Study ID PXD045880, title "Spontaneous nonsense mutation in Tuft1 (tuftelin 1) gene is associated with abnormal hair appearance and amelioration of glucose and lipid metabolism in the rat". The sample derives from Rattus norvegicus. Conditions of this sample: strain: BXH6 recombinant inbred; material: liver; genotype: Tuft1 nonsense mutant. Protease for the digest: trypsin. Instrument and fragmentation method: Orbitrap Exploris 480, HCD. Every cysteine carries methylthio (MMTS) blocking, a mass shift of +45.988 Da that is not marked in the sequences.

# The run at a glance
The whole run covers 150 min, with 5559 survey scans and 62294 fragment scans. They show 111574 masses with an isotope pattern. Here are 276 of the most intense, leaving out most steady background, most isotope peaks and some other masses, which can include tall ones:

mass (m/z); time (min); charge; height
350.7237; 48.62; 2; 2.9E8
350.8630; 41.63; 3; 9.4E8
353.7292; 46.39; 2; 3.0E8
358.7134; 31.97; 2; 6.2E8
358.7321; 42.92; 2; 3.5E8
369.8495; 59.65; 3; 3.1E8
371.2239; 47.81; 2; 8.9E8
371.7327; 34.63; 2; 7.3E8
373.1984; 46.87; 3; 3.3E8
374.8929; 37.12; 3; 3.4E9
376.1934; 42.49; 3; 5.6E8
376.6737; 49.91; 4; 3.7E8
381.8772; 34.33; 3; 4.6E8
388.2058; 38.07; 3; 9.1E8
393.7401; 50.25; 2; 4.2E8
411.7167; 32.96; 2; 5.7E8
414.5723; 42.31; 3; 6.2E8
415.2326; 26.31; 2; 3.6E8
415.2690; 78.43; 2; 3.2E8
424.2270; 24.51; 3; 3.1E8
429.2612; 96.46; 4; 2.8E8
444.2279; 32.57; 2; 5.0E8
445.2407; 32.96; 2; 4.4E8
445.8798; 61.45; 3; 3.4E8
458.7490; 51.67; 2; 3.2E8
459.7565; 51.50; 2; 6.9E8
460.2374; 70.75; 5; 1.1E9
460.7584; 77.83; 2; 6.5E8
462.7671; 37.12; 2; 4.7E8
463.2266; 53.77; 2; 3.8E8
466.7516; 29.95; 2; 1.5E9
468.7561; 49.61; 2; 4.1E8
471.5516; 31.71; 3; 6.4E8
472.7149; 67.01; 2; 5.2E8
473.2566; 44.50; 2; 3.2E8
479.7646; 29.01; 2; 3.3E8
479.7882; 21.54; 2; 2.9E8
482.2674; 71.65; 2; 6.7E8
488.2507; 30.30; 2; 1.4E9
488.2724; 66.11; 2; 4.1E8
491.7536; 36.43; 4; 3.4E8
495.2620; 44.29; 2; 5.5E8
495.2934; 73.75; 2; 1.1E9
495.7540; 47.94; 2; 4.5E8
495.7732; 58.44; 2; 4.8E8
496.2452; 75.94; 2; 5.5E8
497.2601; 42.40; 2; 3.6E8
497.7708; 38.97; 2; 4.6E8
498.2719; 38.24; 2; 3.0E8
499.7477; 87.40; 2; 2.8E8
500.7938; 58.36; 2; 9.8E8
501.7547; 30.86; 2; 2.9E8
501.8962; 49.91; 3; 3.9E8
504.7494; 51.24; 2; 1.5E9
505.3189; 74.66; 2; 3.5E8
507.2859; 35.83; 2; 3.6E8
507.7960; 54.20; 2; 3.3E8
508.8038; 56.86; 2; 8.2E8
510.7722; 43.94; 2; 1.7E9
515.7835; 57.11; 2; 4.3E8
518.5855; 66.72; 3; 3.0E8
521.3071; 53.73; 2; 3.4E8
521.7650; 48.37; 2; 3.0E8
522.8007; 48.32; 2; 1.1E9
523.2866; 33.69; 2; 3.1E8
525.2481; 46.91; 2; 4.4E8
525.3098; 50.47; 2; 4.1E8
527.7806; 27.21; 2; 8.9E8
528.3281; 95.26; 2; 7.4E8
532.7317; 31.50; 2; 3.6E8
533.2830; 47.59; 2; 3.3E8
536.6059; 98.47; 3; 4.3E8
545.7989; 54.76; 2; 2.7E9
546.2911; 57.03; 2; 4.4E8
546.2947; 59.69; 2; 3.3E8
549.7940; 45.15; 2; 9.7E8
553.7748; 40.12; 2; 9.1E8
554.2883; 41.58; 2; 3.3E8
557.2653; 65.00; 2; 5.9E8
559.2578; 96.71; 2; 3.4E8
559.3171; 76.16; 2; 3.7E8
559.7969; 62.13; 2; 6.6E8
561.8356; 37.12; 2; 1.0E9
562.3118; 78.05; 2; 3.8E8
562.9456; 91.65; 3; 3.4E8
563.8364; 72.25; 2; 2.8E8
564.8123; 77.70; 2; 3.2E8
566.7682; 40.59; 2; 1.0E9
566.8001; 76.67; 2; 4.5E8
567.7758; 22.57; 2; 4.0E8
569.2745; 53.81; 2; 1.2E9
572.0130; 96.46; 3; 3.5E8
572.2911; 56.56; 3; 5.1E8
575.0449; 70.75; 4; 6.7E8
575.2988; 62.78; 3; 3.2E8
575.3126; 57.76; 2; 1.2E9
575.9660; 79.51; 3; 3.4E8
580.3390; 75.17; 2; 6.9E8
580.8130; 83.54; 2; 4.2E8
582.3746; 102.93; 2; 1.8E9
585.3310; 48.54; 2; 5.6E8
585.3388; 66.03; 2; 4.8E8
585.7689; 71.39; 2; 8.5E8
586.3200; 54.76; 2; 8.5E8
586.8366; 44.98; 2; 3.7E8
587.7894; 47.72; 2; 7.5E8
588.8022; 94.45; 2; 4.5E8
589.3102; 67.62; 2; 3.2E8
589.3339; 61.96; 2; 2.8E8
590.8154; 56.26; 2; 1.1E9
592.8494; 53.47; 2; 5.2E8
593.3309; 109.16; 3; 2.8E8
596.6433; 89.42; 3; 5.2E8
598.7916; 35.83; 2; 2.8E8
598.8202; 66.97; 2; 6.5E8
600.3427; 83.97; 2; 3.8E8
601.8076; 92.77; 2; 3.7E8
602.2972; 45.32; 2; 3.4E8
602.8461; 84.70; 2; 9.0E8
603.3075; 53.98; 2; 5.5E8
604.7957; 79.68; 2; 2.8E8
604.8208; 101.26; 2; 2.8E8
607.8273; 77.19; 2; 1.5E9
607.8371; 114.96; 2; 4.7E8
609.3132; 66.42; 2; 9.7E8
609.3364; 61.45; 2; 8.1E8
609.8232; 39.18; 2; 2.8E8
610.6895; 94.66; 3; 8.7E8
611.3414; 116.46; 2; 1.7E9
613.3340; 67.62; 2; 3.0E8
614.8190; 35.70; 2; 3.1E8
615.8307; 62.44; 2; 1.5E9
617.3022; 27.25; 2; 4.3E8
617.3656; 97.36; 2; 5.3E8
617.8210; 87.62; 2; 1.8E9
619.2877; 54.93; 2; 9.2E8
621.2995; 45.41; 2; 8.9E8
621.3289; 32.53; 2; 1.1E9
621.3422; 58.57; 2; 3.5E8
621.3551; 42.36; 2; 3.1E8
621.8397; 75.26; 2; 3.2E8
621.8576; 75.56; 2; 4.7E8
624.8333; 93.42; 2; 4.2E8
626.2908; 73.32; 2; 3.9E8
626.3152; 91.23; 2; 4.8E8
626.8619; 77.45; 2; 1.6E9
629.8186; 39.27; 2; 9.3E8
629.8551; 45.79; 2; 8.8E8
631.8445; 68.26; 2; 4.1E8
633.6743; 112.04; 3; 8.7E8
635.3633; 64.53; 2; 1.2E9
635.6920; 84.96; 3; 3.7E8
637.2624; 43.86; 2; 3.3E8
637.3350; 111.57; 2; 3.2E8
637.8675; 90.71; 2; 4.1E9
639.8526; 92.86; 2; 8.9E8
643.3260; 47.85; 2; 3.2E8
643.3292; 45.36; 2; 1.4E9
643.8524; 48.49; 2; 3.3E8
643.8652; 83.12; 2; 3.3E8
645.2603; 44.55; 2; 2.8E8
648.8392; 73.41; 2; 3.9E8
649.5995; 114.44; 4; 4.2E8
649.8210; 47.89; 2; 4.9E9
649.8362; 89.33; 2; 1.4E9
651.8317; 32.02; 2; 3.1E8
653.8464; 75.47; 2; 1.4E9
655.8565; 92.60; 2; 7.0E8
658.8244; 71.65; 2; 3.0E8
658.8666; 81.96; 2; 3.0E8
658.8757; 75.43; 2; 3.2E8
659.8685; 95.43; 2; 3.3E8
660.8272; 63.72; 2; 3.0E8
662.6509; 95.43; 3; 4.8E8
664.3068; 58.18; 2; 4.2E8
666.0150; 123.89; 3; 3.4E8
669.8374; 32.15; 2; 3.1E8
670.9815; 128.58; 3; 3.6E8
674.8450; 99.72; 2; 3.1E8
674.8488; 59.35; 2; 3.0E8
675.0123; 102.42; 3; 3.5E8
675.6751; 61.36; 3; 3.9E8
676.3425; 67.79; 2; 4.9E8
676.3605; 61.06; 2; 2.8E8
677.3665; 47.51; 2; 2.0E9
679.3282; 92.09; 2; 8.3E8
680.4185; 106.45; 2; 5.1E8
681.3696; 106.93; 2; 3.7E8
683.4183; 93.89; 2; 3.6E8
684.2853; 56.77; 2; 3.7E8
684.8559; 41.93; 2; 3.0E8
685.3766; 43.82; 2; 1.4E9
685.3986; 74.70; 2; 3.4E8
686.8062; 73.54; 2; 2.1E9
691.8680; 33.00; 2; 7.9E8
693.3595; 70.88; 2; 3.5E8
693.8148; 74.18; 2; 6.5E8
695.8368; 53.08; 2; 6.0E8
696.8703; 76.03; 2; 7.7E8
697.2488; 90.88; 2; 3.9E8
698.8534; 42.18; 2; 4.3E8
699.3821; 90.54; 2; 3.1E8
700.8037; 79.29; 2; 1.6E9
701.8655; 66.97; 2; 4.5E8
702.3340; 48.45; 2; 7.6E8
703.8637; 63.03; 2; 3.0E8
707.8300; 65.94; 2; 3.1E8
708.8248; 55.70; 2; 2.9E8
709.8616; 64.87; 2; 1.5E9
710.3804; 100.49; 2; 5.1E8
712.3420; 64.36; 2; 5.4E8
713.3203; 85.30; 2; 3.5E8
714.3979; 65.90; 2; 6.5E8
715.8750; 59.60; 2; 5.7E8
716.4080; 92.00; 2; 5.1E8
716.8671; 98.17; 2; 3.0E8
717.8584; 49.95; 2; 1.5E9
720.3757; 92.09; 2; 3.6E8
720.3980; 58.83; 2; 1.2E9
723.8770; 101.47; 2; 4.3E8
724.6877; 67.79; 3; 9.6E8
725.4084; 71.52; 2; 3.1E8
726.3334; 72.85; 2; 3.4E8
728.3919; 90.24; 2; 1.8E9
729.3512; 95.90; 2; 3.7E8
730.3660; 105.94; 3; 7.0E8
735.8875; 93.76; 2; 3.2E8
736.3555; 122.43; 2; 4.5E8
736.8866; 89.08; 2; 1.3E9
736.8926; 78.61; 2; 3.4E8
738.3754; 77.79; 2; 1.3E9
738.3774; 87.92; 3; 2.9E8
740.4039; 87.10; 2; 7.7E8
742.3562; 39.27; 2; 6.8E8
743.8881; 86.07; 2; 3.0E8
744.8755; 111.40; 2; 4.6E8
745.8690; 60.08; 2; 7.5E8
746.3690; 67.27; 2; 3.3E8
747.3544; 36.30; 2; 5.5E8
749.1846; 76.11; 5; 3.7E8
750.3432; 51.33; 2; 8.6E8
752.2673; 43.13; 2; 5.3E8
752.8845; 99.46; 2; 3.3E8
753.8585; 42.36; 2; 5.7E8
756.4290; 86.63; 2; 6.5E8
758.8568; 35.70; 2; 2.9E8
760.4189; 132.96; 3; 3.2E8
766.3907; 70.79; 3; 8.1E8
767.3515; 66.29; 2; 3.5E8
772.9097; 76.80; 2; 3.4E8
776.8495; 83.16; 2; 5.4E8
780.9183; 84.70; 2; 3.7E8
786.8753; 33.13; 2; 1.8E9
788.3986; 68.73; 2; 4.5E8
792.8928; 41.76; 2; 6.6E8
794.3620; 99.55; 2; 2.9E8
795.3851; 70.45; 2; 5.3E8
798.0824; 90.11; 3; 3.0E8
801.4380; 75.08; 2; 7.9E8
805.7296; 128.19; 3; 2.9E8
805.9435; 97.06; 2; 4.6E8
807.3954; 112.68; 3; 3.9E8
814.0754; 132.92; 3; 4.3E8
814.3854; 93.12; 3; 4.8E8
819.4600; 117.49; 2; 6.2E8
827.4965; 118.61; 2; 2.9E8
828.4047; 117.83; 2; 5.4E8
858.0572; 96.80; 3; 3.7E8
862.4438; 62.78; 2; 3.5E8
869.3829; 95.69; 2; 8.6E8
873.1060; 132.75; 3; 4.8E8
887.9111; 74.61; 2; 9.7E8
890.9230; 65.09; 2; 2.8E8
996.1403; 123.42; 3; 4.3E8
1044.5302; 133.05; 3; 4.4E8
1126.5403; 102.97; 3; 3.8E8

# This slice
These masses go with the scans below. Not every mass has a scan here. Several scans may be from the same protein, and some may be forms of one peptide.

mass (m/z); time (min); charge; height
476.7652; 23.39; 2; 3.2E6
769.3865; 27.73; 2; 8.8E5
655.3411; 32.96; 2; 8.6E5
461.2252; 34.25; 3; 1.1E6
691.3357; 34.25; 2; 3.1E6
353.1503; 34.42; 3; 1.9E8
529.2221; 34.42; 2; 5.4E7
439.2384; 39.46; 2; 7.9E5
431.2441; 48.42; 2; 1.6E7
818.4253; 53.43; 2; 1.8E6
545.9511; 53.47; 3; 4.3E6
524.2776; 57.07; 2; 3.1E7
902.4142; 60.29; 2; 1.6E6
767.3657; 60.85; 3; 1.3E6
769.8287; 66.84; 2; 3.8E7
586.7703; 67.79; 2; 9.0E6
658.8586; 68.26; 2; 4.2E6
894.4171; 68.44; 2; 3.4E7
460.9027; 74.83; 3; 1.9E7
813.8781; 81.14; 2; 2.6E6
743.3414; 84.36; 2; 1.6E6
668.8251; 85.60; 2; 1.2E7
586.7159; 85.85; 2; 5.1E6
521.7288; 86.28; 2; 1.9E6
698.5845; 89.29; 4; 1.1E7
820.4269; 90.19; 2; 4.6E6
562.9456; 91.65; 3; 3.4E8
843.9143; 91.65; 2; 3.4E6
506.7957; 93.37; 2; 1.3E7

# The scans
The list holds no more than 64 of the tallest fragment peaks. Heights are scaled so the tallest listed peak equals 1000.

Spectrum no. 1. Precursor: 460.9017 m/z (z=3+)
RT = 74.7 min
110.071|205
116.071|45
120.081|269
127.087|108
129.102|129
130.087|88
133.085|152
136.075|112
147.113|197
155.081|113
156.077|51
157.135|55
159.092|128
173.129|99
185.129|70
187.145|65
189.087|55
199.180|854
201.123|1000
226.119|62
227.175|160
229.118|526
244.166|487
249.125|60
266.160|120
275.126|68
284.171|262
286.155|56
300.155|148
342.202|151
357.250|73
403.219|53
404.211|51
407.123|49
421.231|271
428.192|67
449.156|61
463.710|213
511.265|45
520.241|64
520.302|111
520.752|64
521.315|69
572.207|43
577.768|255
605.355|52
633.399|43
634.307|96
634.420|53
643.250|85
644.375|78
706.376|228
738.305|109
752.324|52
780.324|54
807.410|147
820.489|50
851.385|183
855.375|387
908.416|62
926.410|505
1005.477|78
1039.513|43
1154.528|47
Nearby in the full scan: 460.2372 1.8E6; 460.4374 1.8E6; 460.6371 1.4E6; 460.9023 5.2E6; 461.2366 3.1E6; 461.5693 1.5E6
Top hit: LLDIACWVHHK
How sure: almost certain
Identified fragments: 110.07 immonium H, 129.10 y1-18, 130.09 y1-17, 147.11 y1, 157.14 internal-IA-28, 159.09 immonium W, 185.13 internal-IA, 199.18 a2, 201.12 internal-LD-28, 227.18 b2, 229.12 internal-LD, 266.16 y2-18, 275.13 internal-HH, 284.17 y2, 286.16 internal-WV, 300.16 internal-DIA, 342.20 b3, 403.22 y3-18, 407.12 internal-ACW, 421.23 y3, 428.19 y6^2, 463.71 y7^2, 520.30 y4, 572.21 internal-CWVH, 577.77 y9^2, 634.31 y10^2, 706.38 y5, 855.38 y6, 926.41 y7, 1154.53 y9

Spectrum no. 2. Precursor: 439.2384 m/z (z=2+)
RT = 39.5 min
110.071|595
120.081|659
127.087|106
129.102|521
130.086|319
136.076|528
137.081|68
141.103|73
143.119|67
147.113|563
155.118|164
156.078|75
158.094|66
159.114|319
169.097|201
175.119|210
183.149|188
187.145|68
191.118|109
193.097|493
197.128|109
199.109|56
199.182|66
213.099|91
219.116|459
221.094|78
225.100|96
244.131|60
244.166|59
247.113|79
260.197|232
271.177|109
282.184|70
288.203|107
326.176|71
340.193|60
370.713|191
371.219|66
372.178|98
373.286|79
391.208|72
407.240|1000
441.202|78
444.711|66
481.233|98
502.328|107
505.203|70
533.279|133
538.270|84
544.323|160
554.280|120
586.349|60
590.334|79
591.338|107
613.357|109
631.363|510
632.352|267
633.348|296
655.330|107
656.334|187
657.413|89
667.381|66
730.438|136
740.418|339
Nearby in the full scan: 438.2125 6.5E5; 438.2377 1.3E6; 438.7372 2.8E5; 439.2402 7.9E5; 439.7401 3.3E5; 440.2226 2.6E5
Top hit: M[+15.9949]VEEILK
How sure: almost certain
Identified fragments: 129.10 y1-18, 130.09 y1-17, 147.11 y1, 219.12 a2, 247.11 b2, 260.20 y2, 372.18 internal-EEI, 373.29 y3, 407.24 precursor-64^2, 441.20 b4-64, 502.33 y4, 505.20 b4, 613.36 y5-18, 631.36 y5, 730.44 y6

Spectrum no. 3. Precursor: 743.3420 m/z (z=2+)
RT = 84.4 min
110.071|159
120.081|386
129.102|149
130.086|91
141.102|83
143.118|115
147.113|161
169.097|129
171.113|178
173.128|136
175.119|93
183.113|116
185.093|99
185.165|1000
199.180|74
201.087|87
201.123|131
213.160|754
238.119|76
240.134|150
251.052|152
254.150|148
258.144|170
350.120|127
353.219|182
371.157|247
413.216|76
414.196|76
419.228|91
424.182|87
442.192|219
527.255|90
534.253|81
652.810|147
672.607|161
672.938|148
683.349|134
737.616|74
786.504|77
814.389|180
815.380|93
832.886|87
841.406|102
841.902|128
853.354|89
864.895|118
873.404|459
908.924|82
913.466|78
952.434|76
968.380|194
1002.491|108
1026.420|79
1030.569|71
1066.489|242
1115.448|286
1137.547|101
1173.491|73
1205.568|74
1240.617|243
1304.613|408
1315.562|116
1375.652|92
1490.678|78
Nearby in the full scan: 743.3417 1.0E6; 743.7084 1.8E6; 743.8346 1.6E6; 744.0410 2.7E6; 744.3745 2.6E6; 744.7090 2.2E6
Top hit: VASLFDSNQICDK
How sure: almost certain
Identified fragments: 120.08 immonium F, 129.10 y1-18, 130.09 y1-17, 143.12 a2, 147.11 y1, 171.11 b2, 240.13 b3-18, 258.14 b3, 353.22 b4-18, 419.23 internal-ASLF, 853.35 y7, 968.38 y8, 1115.45 y9, 1315.56 y11

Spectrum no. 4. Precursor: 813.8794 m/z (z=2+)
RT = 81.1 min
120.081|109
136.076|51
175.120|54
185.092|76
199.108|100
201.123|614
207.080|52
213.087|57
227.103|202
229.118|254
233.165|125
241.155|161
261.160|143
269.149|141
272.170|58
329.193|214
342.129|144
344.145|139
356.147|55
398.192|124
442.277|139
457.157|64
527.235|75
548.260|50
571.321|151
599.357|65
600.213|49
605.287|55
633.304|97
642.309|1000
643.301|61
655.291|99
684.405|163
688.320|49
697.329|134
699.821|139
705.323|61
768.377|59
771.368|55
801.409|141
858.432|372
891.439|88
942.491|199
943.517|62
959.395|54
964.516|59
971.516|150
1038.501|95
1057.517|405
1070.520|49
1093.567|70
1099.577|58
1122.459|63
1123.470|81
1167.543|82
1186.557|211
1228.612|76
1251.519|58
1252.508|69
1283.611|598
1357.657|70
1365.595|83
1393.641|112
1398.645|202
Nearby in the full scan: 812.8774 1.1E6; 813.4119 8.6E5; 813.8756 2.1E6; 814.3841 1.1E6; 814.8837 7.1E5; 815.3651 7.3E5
Top hit: DIDPEDEELELGPR
How sure: almost certain
Identified fragments: 175.12 y1, 185.09 internal-DP-28, 199.11 internal-PE-28, 201.12 a2, 213.09 internal-DP, 227.10 internal-PE, 229.12 b2, 272.17 y2, 329.19 y3, 342.13 internal-DPE, 344.15 b3, 442.28 y4, 457.16 internal-DPED, 571.32 y5, 600.21 internal-PEDEE, 633.30 y11-18^2, 642.31 y11^2, 684.41 y6, 699.82 y12^2, 942.49 y8, 1057.52 y9, 1186.56 y10, 1283.61 y11, 1398.65 y12
Further peaks fit a co-eluting peptide: M[+15.9949]SPEEFTEIMNQR, 2+, precursor 814.35. Ions: 548.26 y4, 891.44 y7, 1038.50 y8, 1167.54 y9, 1393.64 y11

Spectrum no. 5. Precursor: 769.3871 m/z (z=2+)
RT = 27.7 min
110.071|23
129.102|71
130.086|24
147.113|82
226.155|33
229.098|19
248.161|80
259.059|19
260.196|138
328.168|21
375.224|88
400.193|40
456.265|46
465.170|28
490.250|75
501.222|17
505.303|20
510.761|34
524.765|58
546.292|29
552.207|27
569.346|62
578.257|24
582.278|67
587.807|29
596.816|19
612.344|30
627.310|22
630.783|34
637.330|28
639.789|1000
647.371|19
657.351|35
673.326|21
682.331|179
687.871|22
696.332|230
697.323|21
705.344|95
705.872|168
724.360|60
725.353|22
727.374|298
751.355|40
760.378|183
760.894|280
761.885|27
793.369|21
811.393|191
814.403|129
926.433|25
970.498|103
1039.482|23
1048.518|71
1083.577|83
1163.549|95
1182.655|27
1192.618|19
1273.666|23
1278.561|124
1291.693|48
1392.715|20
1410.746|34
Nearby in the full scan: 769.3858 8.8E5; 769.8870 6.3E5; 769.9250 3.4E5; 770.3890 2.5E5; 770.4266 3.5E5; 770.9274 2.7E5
Top hit: RGGEVLDSPHDDIK
How sure: almost certain
Identified fragments: 110.07 immonium H, 129.10 y1-18, 130.09 y1-17, 147.11 y1, 260.20 y2, 375.22 y3, 400.19 b4, 465.17 internal-PHDD, 490.25 y4, 524.77 b10^2, 578.26 internal-PHDDI, 582.28 b11^2, 612.34 b6, 627.31 y5, 630.78 b12-18^2, 639.79 b12^2, 682.33 y13-18^2, 696.33 b13^2, 724.36 y6, 727.37 b7, 760.38 precursor-18^2, 811.39 y7, 814.40 b8, 926.43 y8, 1048.52 b10, 1163.55 b11, 1278.56 b12

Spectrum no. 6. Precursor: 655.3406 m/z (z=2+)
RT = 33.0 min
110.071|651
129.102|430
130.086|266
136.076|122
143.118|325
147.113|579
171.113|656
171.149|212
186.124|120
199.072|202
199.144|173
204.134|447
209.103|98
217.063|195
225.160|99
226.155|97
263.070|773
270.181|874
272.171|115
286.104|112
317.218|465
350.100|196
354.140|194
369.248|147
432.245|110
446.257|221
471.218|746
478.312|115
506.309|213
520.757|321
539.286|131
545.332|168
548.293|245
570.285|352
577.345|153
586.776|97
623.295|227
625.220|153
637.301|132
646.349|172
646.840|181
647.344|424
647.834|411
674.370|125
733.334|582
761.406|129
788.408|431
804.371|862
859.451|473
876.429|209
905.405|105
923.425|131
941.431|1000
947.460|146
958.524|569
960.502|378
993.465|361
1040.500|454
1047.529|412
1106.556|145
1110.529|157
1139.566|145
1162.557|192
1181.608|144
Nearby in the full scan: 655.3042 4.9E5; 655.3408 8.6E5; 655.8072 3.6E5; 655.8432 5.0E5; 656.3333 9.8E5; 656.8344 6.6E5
Top hit: AVVVHAGEDDLGK
How sure: almost certain
Identified fragments: 110.07 immonium H, 129.10 y1-18, 130.09 y1-17, 143.12 a2, 147.11 y1, 171.11 b2, 171.15 internal-VV-28, 186.12 y2-18, 199.14 internal-VV, 204.13 y2, 209.10 internal-HA, 270.18 b3, 317.22 y3, 369.25 b4, 432.25 y4, 471.22 y9^2, 478.31 a5, 506.31 b5, 520.76 y10^2, 570.29 y11^2, 577.35 b6, 733.33 y7, 804.37 y8, 923.43 y9-18, 941.43 y9, 993.47 b10, 1040.50 y10, 1106.56 b11, 1139.57 y11
Further peaks fit a co-eluting peptide: M[+15.9949]DSTANEVEAVK, 2+, precursor 655.30. Ions: 263.07 b2, 350.10 b3, 446.26 y4, 545.33 y5, 674.37 y6, 859.45 y8, 960.50 y9, 1047.53 y10, 1162.56 y11

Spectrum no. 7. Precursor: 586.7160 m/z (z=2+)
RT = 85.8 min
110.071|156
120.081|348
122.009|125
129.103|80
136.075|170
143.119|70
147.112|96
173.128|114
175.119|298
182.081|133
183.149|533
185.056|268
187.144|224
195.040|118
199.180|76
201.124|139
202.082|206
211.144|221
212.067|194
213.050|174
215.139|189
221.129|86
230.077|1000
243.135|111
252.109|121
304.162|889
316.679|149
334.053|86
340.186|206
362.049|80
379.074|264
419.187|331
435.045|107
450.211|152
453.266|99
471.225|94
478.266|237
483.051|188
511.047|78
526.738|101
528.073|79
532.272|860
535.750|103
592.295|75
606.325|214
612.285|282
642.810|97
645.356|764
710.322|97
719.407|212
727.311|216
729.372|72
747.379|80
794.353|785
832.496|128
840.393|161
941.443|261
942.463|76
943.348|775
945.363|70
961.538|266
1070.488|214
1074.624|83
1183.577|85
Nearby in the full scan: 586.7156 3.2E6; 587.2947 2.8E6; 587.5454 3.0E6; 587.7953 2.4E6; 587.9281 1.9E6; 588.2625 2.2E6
Top hit: DNCCILDER
How sure: almost certain
Identified fragments: 175.12 y1, 202.08 a2, 212.07 b2-18, 213.05 b2-17, 230.08 b2, 304.16 y2, 362.05 b3-17, 379.07 b3, 419.19 y3, 511.05 b4-17, 528.07 b4, 532.27 y4, 645.36 y5, 794.35 y6, 943.35 y7

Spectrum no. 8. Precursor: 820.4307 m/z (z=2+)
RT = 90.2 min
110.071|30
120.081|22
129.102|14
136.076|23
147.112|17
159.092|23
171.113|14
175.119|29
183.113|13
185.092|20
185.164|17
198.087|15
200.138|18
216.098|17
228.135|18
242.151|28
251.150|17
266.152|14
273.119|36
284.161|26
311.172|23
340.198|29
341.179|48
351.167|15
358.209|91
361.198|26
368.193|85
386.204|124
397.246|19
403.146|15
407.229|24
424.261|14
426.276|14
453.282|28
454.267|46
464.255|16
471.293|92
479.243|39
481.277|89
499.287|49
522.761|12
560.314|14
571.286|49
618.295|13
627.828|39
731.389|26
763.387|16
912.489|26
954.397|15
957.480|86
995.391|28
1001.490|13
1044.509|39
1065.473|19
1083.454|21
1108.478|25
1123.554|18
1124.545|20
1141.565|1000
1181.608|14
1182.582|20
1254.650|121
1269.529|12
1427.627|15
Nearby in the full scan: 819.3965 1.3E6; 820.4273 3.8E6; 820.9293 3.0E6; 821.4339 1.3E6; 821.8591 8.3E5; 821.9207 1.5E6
Top hit: GSAGLLPSPELQEWR
How sure: almost certain
Identified fragments: 159.09 immonium W, 171.11 internal-GL, 175.12 y1, 185.09 internal-PS, 198.09 b3-18, 216.10 b3, 242.15 internal-LQ, 273.12 b4, 358.21 a5, 361.20 y2, 368.19 b5-18, 386.20 b5, 471.29 a6, 479.24 y7^2, 481.28 b6-18, 499.29 b6, 522.76 y8^2, 571.29 y9^2, 618.30 y4, 627.83 y10^2, 731.39 y5, 957.48 y7, 1044.51 y8, 1123.55 y9-18, 1124.55 y9-17, 1141.57 y9, 1254.65 y10

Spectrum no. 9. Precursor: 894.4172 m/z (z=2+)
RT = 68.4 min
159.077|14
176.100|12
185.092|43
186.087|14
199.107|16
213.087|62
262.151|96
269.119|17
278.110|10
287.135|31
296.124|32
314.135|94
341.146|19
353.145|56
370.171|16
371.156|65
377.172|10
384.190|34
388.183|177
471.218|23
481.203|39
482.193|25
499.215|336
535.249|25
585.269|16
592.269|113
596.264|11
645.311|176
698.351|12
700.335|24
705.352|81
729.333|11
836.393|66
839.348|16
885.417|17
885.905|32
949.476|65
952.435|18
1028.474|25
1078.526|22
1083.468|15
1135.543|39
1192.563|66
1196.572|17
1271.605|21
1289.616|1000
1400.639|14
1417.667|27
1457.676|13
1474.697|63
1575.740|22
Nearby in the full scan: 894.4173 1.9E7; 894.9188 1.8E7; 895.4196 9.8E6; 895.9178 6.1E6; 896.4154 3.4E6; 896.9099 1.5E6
Top hit: DPTGQPGGELMLGGTDSR
How sure: almost certain
Identified fragments: 159.08 internal-TG, 185.09 a2, 186.09 internal-GQ, 199.11 internal-PT, 213.09 b2, 262.15 y2, 287.14 internal-TGQ, 296.12 b3-18, 314.14 b3, 341.15 internal-PGGE, 353.15 b4-18, 371.16 b4, 384.19 internal-PTGQ, 471.22 a5, 481.20 b5-18, 482.19 b5-17, 499.22 b5, 535.25 y5, 585.27 internal-PGGELM, 592.27 y6, 596.26 b6, 645.31 y13^2, 700.34 y14-18^2, 705.35 y7, 729.33 y15-17^2, 836.39 y8, 839.35 b9, 885.42 precursor-18^2, 885.91 precursor-17^2, 949.48 y9, 952.44 b10, 1078.53 y10, 1083.47 b11, 1135.54 y11, 1192.56 y12, 1196.57 b12, 1271.61 y13-18, 1289.62 y13, 1400.64 y14-17, 1417.67 y14, 1457.68 y15-17, 1474.70 y15, 1575.74 y16

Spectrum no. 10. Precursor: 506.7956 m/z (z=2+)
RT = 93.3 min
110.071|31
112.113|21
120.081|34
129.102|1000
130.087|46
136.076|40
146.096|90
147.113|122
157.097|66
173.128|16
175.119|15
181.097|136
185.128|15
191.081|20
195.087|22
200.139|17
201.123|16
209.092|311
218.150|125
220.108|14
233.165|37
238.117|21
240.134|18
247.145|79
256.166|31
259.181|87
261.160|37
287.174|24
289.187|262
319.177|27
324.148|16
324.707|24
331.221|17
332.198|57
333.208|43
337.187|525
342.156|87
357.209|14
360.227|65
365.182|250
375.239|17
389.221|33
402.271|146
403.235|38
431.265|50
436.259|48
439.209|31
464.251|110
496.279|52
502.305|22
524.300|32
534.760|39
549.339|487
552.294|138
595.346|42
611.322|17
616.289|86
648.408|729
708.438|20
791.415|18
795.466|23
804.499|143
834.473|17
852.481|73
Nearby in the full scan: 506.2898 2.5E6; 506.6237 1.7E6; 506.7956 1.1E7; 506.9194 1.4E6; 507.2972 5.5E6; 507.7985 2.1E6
Top hit: [-17.0265]-QPGVVFIAAK
How sure: almost certain
Identified fragments: 120.08 immonium F, 129.10 y1-18, 130.09 y1-17, 147.11 y1, 157.10 internal-GV, 181.10 a2, 185.13 internal-IA, 191.08 b2-18, 200.14 y2-18, 201.12 y2-17, 209.09 b2, 218.15 y2, 233.17 internal-FI-28, 238.12 a3, 247.15 internal-VF, 256.17 internal-GVV, 261.16 internal-FI, 289.19 y3, 324.71 y6^2, 332.20 internal-FIA, 337.19 a4, 360.23 internal-VFI, 365.18 b4, 402.27 y4, 403.24 internal-GVVF, 431.27 internal-VFIA, 464.25 b5, 549.34 y5, 611.32 b6, 648.41 y6, 804.50 y8

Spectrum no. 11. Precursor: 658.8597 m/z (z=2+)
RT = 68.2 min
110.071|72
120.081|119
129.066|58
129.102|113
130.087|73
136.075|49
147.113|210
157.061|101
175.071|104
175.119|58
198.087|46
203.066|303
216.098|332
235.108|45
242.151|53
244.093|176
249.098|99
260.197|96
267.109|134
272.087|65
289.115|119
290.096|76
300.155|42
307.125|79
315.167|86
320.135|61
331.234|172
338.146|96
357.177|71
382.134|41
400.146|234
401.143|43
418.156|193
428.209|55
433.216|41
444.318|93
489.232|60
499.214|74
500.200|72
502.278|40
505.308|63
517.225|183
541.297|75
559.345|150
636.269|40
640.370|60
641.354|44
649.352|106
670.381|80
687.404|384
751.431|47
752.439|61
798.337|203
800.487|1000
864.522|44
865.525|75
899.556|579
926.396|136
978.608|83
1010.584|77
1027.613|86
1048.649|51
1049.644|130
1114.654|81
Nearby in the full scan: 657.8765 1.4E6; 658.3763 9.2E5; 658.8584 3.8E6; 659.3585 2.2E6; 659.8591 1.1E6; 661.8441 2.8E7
Top hit: SDSQVIQDIALK
How sure: almost certain
Identified fragments: 129.10 y1-18, 130.09 y1-17, 147.11 y1, 175.07 a2, 198.09 internal-SQ-18, 203.07 b2, 216.10 internal-SQ, 242.15 internal-IQ, 244.09 internal-QD, 260.20 y2, 272.09 b3-18, 290.10 b3, 300.16 internal-DIA, 315.17 internal-SQV, 331.23 y3, 357.18 internal-IQD, 400.15 b4-18, 418.16 b4, 444.32 y4, 489.23 a5, 499.21 b5-18, 500.20 b5-17, 505.31 y9-18^2, 517.23 b5, 559.35 y5, 670.38 y6-17, 687.40 y6, 800.49 y7, 899.56 y8, 1010.58 y9-17, 1027.61 y9, 1114.65 y10

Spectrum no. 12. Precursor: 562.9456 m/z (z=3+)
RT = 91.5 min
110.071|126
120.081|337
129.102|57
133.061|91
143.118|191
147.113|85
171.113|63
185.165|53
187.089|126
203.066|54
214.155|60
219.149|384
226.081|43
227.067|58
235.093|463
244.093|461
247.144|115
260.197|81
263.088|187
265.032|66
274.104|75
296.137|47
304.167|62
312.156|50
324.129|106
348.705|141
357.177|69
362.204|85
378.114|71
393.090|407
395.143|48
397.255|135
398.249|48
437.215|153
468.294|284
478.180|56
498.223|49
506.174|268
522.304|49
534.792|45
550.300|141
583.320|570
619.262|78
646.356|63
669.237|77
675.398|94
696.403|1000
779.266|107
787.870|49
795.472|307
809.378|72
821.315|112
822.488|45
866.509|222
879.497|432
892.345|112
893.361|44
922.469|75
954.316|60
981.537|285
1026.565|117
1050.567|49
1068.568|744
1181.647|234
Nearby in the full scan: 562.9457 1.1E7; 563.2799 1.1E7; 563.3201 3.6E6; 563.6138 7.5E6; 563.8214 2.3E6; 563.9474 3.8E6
Top hit: ICDQISDAVLDAHLK
How sure: almost certain
Identified fragments: 110.07 immonium H, 129.10 y1-18, 143.12 internal-AV-28, 147.11 y1, 171.11 internal-AV, 203.07 internal-SD, 235.09 a2, 244.09 internal-DQ, 260.20 y2, 263.09 b2, 265.03 internal-CD, 274.10 internal-SDA, 324.13 internal-DAH, 348.71 y6^2, 357.18 internal-DQI, 378.11 b3, 393.09 internal-CDQ, 397.26 y3, 437.22 internal-LDAH, 468.29 y4, 478.18 a4, 506.17 b4, 534.79 y10^2, 583.32 y5, 619.26 b5, 646.36 y12-18^2, 696.40 y6, 795.47 y7, 821.32 b7, 866.51 y8, 892.35 b8, 981.54 y9, 1050.57 y10-18, 1068.57 y10, 1181.65 y11
Further peaks fit a co-eluting peptide: VFGFSLITNK, 2+, precursor 563.32. Ions: 247.14 b2, 304.17 b3, 362.20 y3, 675.40 y6, 879.50 y8, 1026.57 y9

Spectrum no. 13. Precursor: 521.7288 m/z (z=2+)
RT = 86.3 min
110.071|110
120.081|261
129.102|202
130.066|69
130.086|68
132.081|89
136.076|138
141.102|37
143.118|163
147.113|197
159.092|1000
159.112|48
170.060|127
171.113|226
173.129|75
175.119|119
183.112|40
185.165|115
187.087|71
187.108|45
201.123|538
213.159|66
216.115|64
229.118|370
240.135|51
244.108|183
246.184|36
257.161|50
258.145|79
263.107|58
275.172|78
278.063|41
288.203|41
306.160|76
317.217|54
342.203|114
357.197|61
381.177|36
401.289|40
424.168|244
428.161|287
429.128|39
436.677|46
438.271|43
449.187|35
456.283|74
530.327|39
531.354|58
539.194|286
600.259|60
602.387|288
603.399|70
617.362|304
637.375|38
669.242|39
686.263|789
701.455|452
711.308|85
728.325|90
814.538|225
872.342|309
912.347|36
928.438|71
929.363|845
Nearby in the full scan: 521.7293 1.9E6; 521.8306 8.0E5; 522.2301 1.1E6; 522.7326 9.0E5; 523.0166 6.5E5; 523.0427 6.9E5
Top hit: LGWFDCQK
How sure: almost certain
Identified fragments: 120.08 immonium F, 129.10 y1-18, 130.09 y1-17, 143.12 a2, 147.11 y1, 159.09 immonium W, 171.11 b2, 216.12 internal-GW-28, 244.11 internal-GW, 257.16 y2-18, 258.15 y2-17, 275.17 y2, 278.06 internal-CQ, 424.17 y3, 428.16 y6-17^2, 436.68 y6^2, 539.19 y4, 669.24 y5-17, 686.26 y5, 872.34 y6, 929.36 y7

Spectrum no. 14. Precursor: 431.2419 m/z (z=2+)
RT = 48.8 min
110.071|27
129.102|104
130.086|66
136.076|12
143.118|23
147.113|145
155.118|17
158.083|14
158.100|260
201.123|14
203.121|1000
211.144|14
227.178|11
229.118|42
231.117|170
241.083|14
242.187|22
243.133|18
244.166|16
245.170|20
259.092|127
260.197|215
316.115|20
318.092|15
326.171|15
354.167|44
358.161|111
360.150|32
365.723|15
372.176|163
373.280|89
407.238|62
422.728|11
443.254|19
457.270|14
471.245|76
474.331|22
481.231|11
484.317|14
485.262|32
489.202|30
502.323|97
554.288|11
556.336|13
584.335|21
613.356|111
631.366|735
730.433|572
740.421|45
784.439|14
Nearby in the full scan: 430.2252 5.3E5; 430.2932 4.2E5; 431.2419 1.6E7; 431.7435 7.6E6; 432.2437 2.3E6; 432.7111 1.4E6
Relative to scan 2, the neutral mass is about 15.99 Da lighter. Recurring here: scan 2's y1, y2, y3, y4, y5 and y6. Shifted by that mass: that scan's b2 to 231.12, b4 to 489.20.
Top hit: MVEEILK
How sure: almost certain
Identified fragments: 129.10 y1-18, 130.09 y1-17, 147.11 y1, 201.12 internal-VE-28, 203.12 a2, 229.12 internal-VE, 231.12 b2, 241.08 internal-EE-18, 242.19 y2-18, 243.13 internal-EI, 259.09 internal-EE, 260.20 y2, 354.17 internal-EEI-18, 358.16 internal-VEE, 365.72 y6^2, 372.18 internal-EEI, 373.28 y3, 422.73 precursor-17^2, 471.25 internal-VEEI, 484.32 y4-18, 485.26 internal-EEIL, 489.20 b4, 502.32 y4, 613.36 y5-18, 631.37 y5, 730.43 y6

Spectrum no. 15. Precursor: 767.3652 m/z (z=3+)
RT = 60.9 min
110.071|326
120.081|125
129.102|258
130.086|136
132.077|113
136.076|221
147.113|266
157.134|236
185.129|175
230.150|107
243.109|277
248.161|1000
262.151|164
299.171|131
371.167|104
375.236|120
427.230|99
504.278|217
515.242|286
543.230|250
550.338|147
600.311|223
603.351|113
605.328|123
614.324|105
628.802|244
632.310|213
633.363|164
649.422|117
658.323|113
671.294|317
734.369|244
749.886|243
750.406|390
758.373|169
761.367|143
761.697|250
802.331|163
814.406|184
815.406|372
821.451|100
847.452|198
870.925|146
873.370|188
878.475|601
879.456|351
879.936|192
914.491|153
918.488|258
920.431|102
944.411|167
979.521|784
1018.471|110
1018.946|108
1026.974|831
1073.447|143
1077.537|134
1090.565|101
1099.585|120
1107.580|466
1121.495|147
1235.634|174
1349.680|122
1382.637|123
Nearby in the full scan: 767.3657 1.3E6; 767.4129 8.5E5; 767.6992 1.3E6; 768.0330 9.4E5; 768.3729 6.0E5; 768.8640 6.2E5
Top hit: [-17.0265]-QFFHQMAAEQGQAGRPAVDTK
How sure: almost certain
Identified fragments: 110.07 immonium H, 120.08 immonium F, 129.10 y1-18, 130.09 y1-17, 147.11 y1, 230.15 y2-18, 248.16 y2, 515.24 a4, 543.23 b4, 605.33 y12-18^2, 614.32 y12^2, 632.31 y18^3, 671.29 b5, 749.89 y15^2, 761.37 precursor-18^3, 761.70 precursor-17^3, 802.33 b6, 815.41 y16^2, 870.93 y17-17^2, 873.37 b7, 914.49 y9, 944.41 b8, 1018.47 b19-17^2, 1026.97 b19^2, 1073.45 b9, 1099.59 y11
Further peaks fit a co-eluting peptide: AINQQTGAFVEISR, 2+, precursor 767.41. Ions: 185.13 b2, 262.15 y2, 299.17 b3, 375.24 y3, 427.23 b4, 504.28 y4, 821.45 y7, 878.48 y8, 979.52 y9, 1107.58 y10, 1235.63 y11, 1349.68 y12

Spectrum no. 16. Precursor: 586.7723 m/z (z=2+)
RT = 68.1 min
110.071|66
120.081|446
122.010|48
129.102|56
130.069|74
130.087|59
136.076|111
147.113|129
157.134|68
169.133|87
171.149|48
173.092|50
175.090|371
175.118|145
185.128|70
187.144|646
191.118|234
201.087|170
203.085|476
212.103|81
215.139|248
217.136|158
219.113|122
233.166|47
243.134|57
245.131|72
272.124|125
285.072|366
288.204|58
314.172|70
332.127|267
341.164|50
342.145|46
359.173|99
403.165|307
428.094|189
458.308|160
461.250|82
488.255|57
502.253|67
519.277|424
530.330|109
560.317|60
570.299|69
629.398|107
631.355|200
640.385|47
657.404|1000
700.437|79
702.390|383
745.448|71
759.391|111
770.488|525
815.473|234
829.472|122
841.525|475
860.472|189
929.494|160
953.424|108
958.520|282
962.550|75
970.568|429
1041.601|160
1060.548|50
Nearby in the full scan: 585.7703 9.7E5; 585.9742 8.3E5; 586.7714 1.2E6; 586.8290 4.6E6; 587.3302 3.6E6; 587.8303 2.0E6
Top hit: CYDLIPTSSK
How sure: highly likely
Identified fragments: 122.01 a1, 129.10 y1-18, 130.09 y1-17, 136.08 immonium Y, 147.11 y1, 285.07 a2, 428.09 b3, 502.25 y5-17, 519.28 y5, 745.45 y7, 860.47 y8
Further peaks fit a co-eluting peptide: TLEEAVGNIVK, 2+, precursor 586.83. Ions: 215.14 b2, 530.33 y5, 629.40 y6, 700.44 y7, 829.47 y8, 958.52 y9

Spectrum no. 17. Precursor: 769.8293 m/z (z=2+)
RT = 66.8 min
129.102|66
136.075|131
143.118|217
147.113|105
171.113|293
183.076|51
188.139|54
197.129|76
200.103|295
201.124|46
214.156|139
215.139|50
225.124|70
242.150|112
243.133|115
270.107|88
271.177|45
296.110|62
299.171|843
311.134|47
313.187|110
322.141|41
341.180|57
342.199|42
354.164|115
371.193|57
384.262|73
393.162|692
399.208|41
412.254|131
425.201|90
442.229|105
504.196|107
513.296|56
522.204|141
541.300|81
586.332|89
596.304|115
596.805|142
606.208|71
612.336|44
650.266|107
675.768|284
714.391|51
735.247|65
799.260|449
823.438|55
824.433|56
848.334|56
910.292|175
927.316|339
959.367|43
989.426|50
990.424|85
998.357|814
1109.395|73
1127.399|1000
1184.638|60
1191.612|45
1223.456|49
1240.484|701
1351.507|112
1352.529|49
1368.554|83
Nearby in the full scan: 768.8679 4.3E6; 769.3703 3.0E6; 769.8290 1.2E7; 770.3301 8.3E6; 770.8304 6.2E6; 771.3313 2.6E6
Top hit: VAQLEAQCQEPCK
How sure: almost certain
Identified fragments: 129.10 y1-18, 143.12 a2, 147.11 y1, 171.11 b2, 200.10 internal-AQ, 214.16 internal-QL-28, 215.14 internal-LE-28, 225.12 internal-LE-18, 242.15 internal-QL, 243.13 internal-LE, 271.18 a3, 296.11 y2, 299.17 b3, 313.19 internal-AQL, 371.19 internal-QLE, 384.26 a4, 393.16 y3, 412.25 b4, 442.23 internal-AQLE, 504.20 y4-18, 522.20 y4, 541.30 b5, 612.34 b6, 650.27 y5, 675.77 y11-18^2, 799.26 y6, 910.29 y7-17, 927.32 y7, 998.36 y8, 1109.40 y9-18, 1127.40 y9, 1223.46 y10-17, 1240.48 y10, 1351.51 y11-17

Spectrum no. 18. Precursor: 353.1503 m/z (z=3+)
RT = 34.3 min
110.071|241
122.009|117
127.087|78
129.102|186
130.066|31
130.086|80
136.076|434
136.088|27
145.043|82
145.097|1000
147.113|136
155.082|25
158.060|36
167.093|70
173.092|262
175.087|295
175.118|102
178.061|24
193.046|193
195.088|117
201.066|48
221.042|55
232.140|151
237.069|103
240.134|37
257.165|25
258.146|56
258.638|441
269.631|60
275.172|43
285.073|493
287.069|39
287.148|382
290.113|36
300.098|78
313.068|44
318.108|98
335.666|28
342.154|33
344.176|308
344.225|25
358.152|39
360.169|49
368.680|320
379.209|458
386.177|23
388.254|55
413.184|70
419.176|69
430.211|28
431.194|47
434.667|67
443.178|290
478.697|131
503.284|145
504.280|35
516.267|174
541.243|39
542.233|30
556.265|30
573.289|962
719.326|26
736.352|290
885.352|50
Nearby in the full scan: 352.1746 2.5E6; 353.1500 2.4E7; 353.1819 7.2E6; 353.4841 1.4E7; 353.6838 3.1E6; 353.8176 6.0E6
Top hit: TACYGHFGR
How sure: almost certain
Identified fragments: 110.07 immonium H, 136.08 immonium Y, 145.10 a2, 155.08 b2-18, 167.09 internal-GH-28, 173.09 b2, 175.12 y1, 193.05 internal-AC-28, 195.09 internal-GH, 221.04 internal-AC, 232.14 y2, 258.64 y4^2, 285.07 internal-CY-28, 287.15 y5^2, 313.07 internal-CY, 342.15 internal-GHF, 358.15 internal-YGH, 360.17 y6-17^2, 368.68 y6^2, 379.21 y3, 434.67 y7-17^2, 443.18 y7^2, 478.70 y8^2, 516.27 y4, 556.27 y5-17, 573.29 y5, 719.33 y6-17, 736.35 y6, 885.35 y7

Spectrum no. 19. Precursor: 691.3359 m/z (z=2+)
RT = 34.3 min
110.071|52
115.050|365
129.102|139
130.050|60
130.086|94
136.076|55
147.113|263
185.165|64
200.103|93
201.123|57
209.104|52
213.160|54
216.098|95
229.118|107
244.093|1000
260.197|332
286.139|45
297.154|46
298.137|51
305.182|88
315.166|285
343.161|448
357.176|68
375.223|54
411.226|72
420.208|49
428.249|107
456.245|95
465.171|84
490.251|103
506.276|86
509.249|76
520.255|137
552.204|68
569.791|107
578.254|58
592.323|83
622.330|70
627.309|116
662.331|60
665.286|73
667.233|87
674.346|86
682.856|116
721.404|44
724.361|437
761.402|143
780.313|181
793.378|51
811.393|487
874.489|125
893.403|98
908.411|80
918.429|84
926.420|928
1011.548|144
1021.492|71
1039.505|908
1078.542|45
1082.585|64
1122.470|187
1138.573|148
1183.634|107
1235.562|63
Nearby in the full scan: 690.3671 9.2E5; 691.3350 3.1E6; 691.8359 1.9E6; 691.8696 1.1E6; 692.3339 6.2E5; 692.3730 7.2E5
Relative to scan 5, this peptide measures about 156.10 Da lighter. Shared peaks include that scan's y1, y2, y3, y4, y5, y6, y7 and y8. Moved by the same mass: scan 5's b4 to 244.09 (b3 here), b6 to 456.25 (b5 here), b12 to 1122.47 (b11 here).
Top hit: GGEVLDSPHDDIK
How sure: almost certain
Identified fragments: 110.07 immonium H, 115.05 b2, 129.10 y1-18, 130.09 y1-17, 147.11 y1, 185.17 internal-VL-28, 201.12 internal-EV-28, 213.16 internal-VL, 216.10 a3, 229.12 internal-EV, 244.09 b3, 260.20 y2, 286.14 internal-GEV, 315.17 a4, 343.16 b4, 375.22 y3, 428.25 a5, 456.25 b5, 465.17 internal-PHDD, 490.25 y4, 520.26 y9^2, 569.79 y10^2, 578.25 internal-PHDDI, 627.31 y5, 724.36 y6, 793.38 y7-18, 811.39 y7, 908.41 y8-18, 926.42 y8, 1021.49 y9-18, 1039.51 y9, 1122.47 b11, 1138.57 y10, 1235.56 b12

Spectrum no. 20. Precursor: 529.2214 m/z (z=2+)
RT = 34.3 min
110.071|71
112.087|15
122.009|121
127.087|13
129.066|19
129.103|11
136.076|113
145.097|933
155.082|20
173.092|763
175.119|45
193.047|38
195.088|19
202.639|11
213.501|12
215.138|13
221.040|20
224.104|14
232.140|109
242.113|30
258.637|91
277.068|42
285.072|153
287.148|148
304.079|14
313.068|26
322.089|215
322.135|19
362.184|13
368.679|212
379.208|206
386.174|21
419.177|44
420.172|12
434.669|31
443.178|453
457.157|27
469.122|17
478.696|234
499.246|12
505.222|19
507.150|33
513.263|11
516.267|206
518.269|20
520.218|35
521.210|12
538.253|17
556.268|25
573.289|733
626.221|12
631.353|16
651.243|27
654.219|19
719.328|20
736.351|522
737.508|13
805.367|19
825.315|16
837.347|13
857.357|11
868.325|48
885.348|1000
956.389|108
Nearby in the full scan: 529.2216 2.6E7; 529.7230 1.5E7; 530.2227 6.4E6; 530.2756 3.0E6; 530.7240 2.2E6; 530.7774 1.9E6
Same neutral mass as scan 18, in a different charge state and at about the same time. The peaks in common include scan 18's y4^2, y5, y5^2, y6, y6^2, y7, y7^2 and y8^2.
Top hit: TACYGHFGR
How sure: almost certain
Identified fragments: 110.07 immonium H, 112.09 immonium R-17, 136.08 immonium Y, 145.10 a2, 155.08 b2-18, 173.09 b2, 175.12 y1, 193.05 internal-AC-28, 195.09 internal-GH, 221.04 internal-AC, 232.14 y2, 258.64 y4^2, 285.07 internal-CY-28, 287.15 y5^2, 304.08 b3-18, 313.07 internal-CY, 322.09 b3, 362.18 y3-17, 368.68 y6^2, 379.21 y3, 434.67 y7-17^2, 443.18 y7^2, 478.70 y8^2, 499.25 y4-17, 505.22 internal-YGHF, 507.15 internal-CYGH, 516.27 y4, 520.22 precursor-18^2, 573.29 y5, 719.33 y6-17, 736.35 y6, 868.33 y7-17, 885.35 y7, 956.39 y8

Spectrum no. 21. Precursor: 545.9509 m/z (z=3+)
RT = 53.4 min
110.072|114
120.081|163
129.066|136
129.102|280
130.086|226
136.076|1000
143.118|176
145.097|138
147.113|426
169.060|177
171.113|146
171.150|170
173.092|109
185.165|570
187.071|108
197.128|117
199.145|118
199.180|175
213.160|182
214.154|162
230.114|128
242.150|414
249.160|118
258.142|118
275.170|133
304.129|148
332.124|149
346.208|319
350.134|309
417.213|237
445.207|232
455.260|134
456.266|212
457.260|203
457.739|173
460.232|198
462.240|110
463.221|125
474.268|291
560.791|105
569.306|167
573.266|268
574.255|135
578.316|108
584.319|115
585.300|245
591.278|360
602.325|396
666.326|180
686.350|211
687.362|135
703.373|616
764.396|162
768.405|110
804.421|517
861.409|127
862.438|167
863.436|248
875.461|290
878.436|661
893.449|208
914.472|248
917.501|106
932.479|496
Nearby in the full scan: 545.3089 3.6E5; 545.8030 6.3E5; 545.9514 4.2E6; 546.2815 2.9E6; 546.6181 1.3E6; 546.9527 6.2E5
Top hit: EGYLQIGATTQQAQK
How sure: almost certain
Identified fragments: 129.07 internal-GA, 129.10 y1-18, 130.09 y1-17, 136.08 immonium Y, 143.12 internal-IG-28, 145.10 internal-AT-28, 147.11 y1, 169.06 b2-18, 171.11 internal-IG, 173.09 internal-AT, 187.07 b2, 214.15 internal-LQ-28, 230.11 internal-TQ, 242.15 internal-LQ, 258.14 y2-17, 275.17 y2, 332.12 b3-18, 346.21 y3, 350.13 b3, 445.21 b4-18, 457.74 y9-18^2, 463.22 b4, 474.27 y4, 573.27 b5-18, 574.26 b5-17, 585.30 y5-17, 591.28 b5, 602.33 y5, 686.35 b6-18, 703.37 y6, 804.42 y7, 875.46 y8, 914.47 y9-18, 932.48 y9

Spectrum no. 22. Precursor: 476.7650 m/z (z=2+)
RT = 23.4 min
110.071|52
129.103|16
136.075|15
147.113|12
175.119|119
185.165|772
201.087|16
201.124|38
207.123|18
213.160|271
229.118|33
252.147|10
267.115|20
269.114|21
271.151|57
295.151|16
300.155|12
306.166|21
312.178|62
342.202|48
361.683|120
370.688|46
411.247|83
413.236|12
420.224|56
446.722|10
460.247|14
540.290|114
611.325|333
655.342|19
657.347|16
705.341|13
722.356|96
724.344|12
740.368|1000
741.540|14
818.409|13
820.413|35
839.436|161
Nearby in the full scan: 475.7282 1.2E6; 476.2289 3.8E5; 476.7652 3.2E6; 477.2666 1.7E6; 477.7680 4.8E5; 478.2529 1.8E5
Top hit: LVEAEVHR
How sure: almost certain
Identified fragments: 110.07 immonium H, 175.12 y1, 185.17 a2, 201.09 internal-EA, 201.12 internal-VE-28, 213.16 b2, 229.12 internal-VE, 295.15 y2-17, 300.16 internal-VEA, 306.17 y5^2, 312.18 y2, 342.20 b3, 361.68 y6-18^2, 370.69 y6^2, 411.25 y3, 413.24 b4, 420.22 y7^2, 540.29 y4, 611.33 y5, 722.36 y6-18, 740.37 y6, 839.44 y7

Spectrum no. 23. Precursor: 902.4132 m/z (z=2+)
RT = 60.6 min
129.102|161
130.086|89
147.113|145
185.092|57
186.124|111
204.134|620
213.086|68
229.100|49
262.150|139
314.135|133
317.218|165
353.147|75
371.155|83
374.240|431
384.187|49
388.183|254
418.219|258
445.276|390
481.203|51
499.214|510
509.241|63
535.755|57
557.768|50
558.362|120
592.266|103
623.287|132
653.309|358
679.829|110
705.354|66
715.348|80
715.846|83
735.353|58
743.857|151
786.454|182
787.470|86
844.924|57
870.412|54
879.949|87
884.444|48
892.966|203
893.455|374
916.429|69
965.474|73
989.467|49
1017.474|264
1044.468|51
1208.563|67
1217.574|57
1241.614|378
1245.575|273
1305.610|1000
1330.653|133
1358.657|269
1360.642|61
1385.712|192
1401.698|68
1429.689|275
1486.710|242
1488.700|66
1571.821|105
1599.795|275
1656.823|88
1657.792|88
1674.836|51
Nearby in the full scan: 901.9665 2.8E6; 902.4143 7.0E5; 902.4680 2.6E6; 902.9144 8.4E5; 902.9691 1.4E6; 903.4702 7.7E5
Relative to scan 9, this peptide measures about 15.99 Da heavier. The peaks in common include that scan's b2, b3, b4, b5, y2, y6 and y7. Shifted by that mass, divided by the ion's charge: that scan's y9 to 965.47, y12 to 1208.56, y13 to 1305.61, y13^2 to 653.31.
Top hit: DPTGQPGGELM[+15.9949]LGGTDSR
How sure: almost certain
Identified fragments: 185.09 a2, 213.09 b2, 262.15 y2, 314.14 b3, 353.15 b4-18, 371.16 b4, 384.19 internal-PTGQ, 481.20 b5-18, 499.21 b5, 592.27 y6, 653.31 y13^2, 705.35 y7, 870.41 precursor-64^2, 965.47 y9, 1208.56 y12, 1241.61 y13-64, 1305.61 y13
Further peaks fit a co-eluting peptide: NFRPGTENTPMIAGLGK, 2+, precursor 901.96. Ions: 147.11 y1, 204.13 y2, 317.22 y3, 374.24 y4, 418.22 b3, 445.28 y5, 558.36 y6, 786.45 y8, 916.43 b8, 1017.47 b9, 1245.58 b11, 1358.66 b12, 1385.71 y14, 1429.69 b13, 1486.71 b14, 1599.80 b15, 1656.82 b16

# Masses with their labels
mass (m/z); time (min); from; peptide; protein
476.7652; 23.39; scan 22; LVEAEVHR; Prkag1
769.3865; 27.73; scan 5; RGGEVLDSPHDDIK; Clpx
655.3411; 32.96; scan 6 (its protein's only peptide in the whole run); AVVVHAGEDDLGK; Sod3 (rests on one peptide)
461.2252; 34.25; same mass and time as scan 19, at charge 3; GGEVLDSPHDDIK; Clpx
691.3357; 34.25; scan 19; GGEVLDSPHDDIK; Clpx
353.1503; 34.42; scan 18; TACYGHFGR; Mat1a
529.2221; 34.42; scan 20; TACYGHFGR; Mat1a
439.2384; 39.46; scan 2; M[+15.9949]VEEILK; Fgg
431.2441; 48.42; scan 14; MVEEILK; Fgg
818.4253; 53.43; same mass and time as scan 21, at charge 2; EGYLQIGATTQQAQK; Ces1e (or a close relative)
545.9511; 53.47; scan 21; EGYLQIGATTQQAQK; Ces1e (or a close relative)
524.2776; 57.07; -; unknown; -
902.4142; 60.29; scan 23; DPTGQPGGELM[+15.9949]LGGTDSR; Ctsd
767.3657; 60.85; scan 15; [-17.0265]-QFFHQMAAEQGQAGRPAVDTK; Prodh
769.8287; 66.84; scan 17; VAQLEAQCQEPCK; Fgg
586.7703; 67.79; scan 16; CYDLIPTSSK; Prkag1
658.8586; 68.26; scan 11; SDSQVIQDIALK; Dennd10
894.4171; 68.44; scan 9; DPTGQPGGELMLGGTDSR; Ctsd
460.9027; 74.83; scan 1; LLDIACWVHHK; Ctsd
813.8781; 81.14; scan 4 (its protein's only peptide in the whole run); DIDPEDEELELGPR; Proc (rests on one peptide)
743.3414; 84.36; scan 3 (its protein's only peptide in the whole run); VASLFDSNQICDK; Epm2aip1 (rests on one peptide)
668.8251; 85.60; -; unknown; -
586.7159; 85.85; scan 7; DNCCILDER; Fgg
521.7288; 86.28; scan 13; LGWFDCQK; Xpo7
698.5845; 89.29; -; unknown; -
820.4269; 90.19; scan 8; GSAGLLPSPELQEWR; Mpp1
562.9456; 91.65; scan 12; ICDQISDAVLDAHLK; Mat1a
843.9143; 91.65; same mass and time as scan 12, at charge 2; ICDQISDAVLDAHLK; Mat1a
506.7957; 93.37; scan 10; [-17.0265]-QPGVVFIAAK; Ctsd

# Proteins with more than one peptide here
- Scans 1, 9, 10 and 23: 3 peptides of Cathepsin D (Ctsd, P24268). These scans cover residues 112-122, 180-189 and 231-248 of its 407 residues.
- Scans 2, 7, 14 and 17: 3 peptides of Fibrinogen gamma chain (Fgg, P02680). These scans cover residues 32-40, 115-121 and 154-166 of its 445 residues.
- Scans 5 and 19: 2 peptides of ATP-dependent clpX-like chaperone, mitochondrial (Clpx, Q5U2U0). These scans cover residues 270-283 of its 633 residues.
- Scans 12, 18 and 20: 2 peptides of S-adenosylmethionine synthase isoform type-1 (Mat1a, P13444). These scans cover residues 34-48 and 376-384 of its 397 residues.
- Scans 16 and 22: 2 peptides of 5'-AMP-activated protein kinase subunit gamma-1 (Prkag1, P80385). These scans cover residues 37-46 and 291-298 of its 330 residues.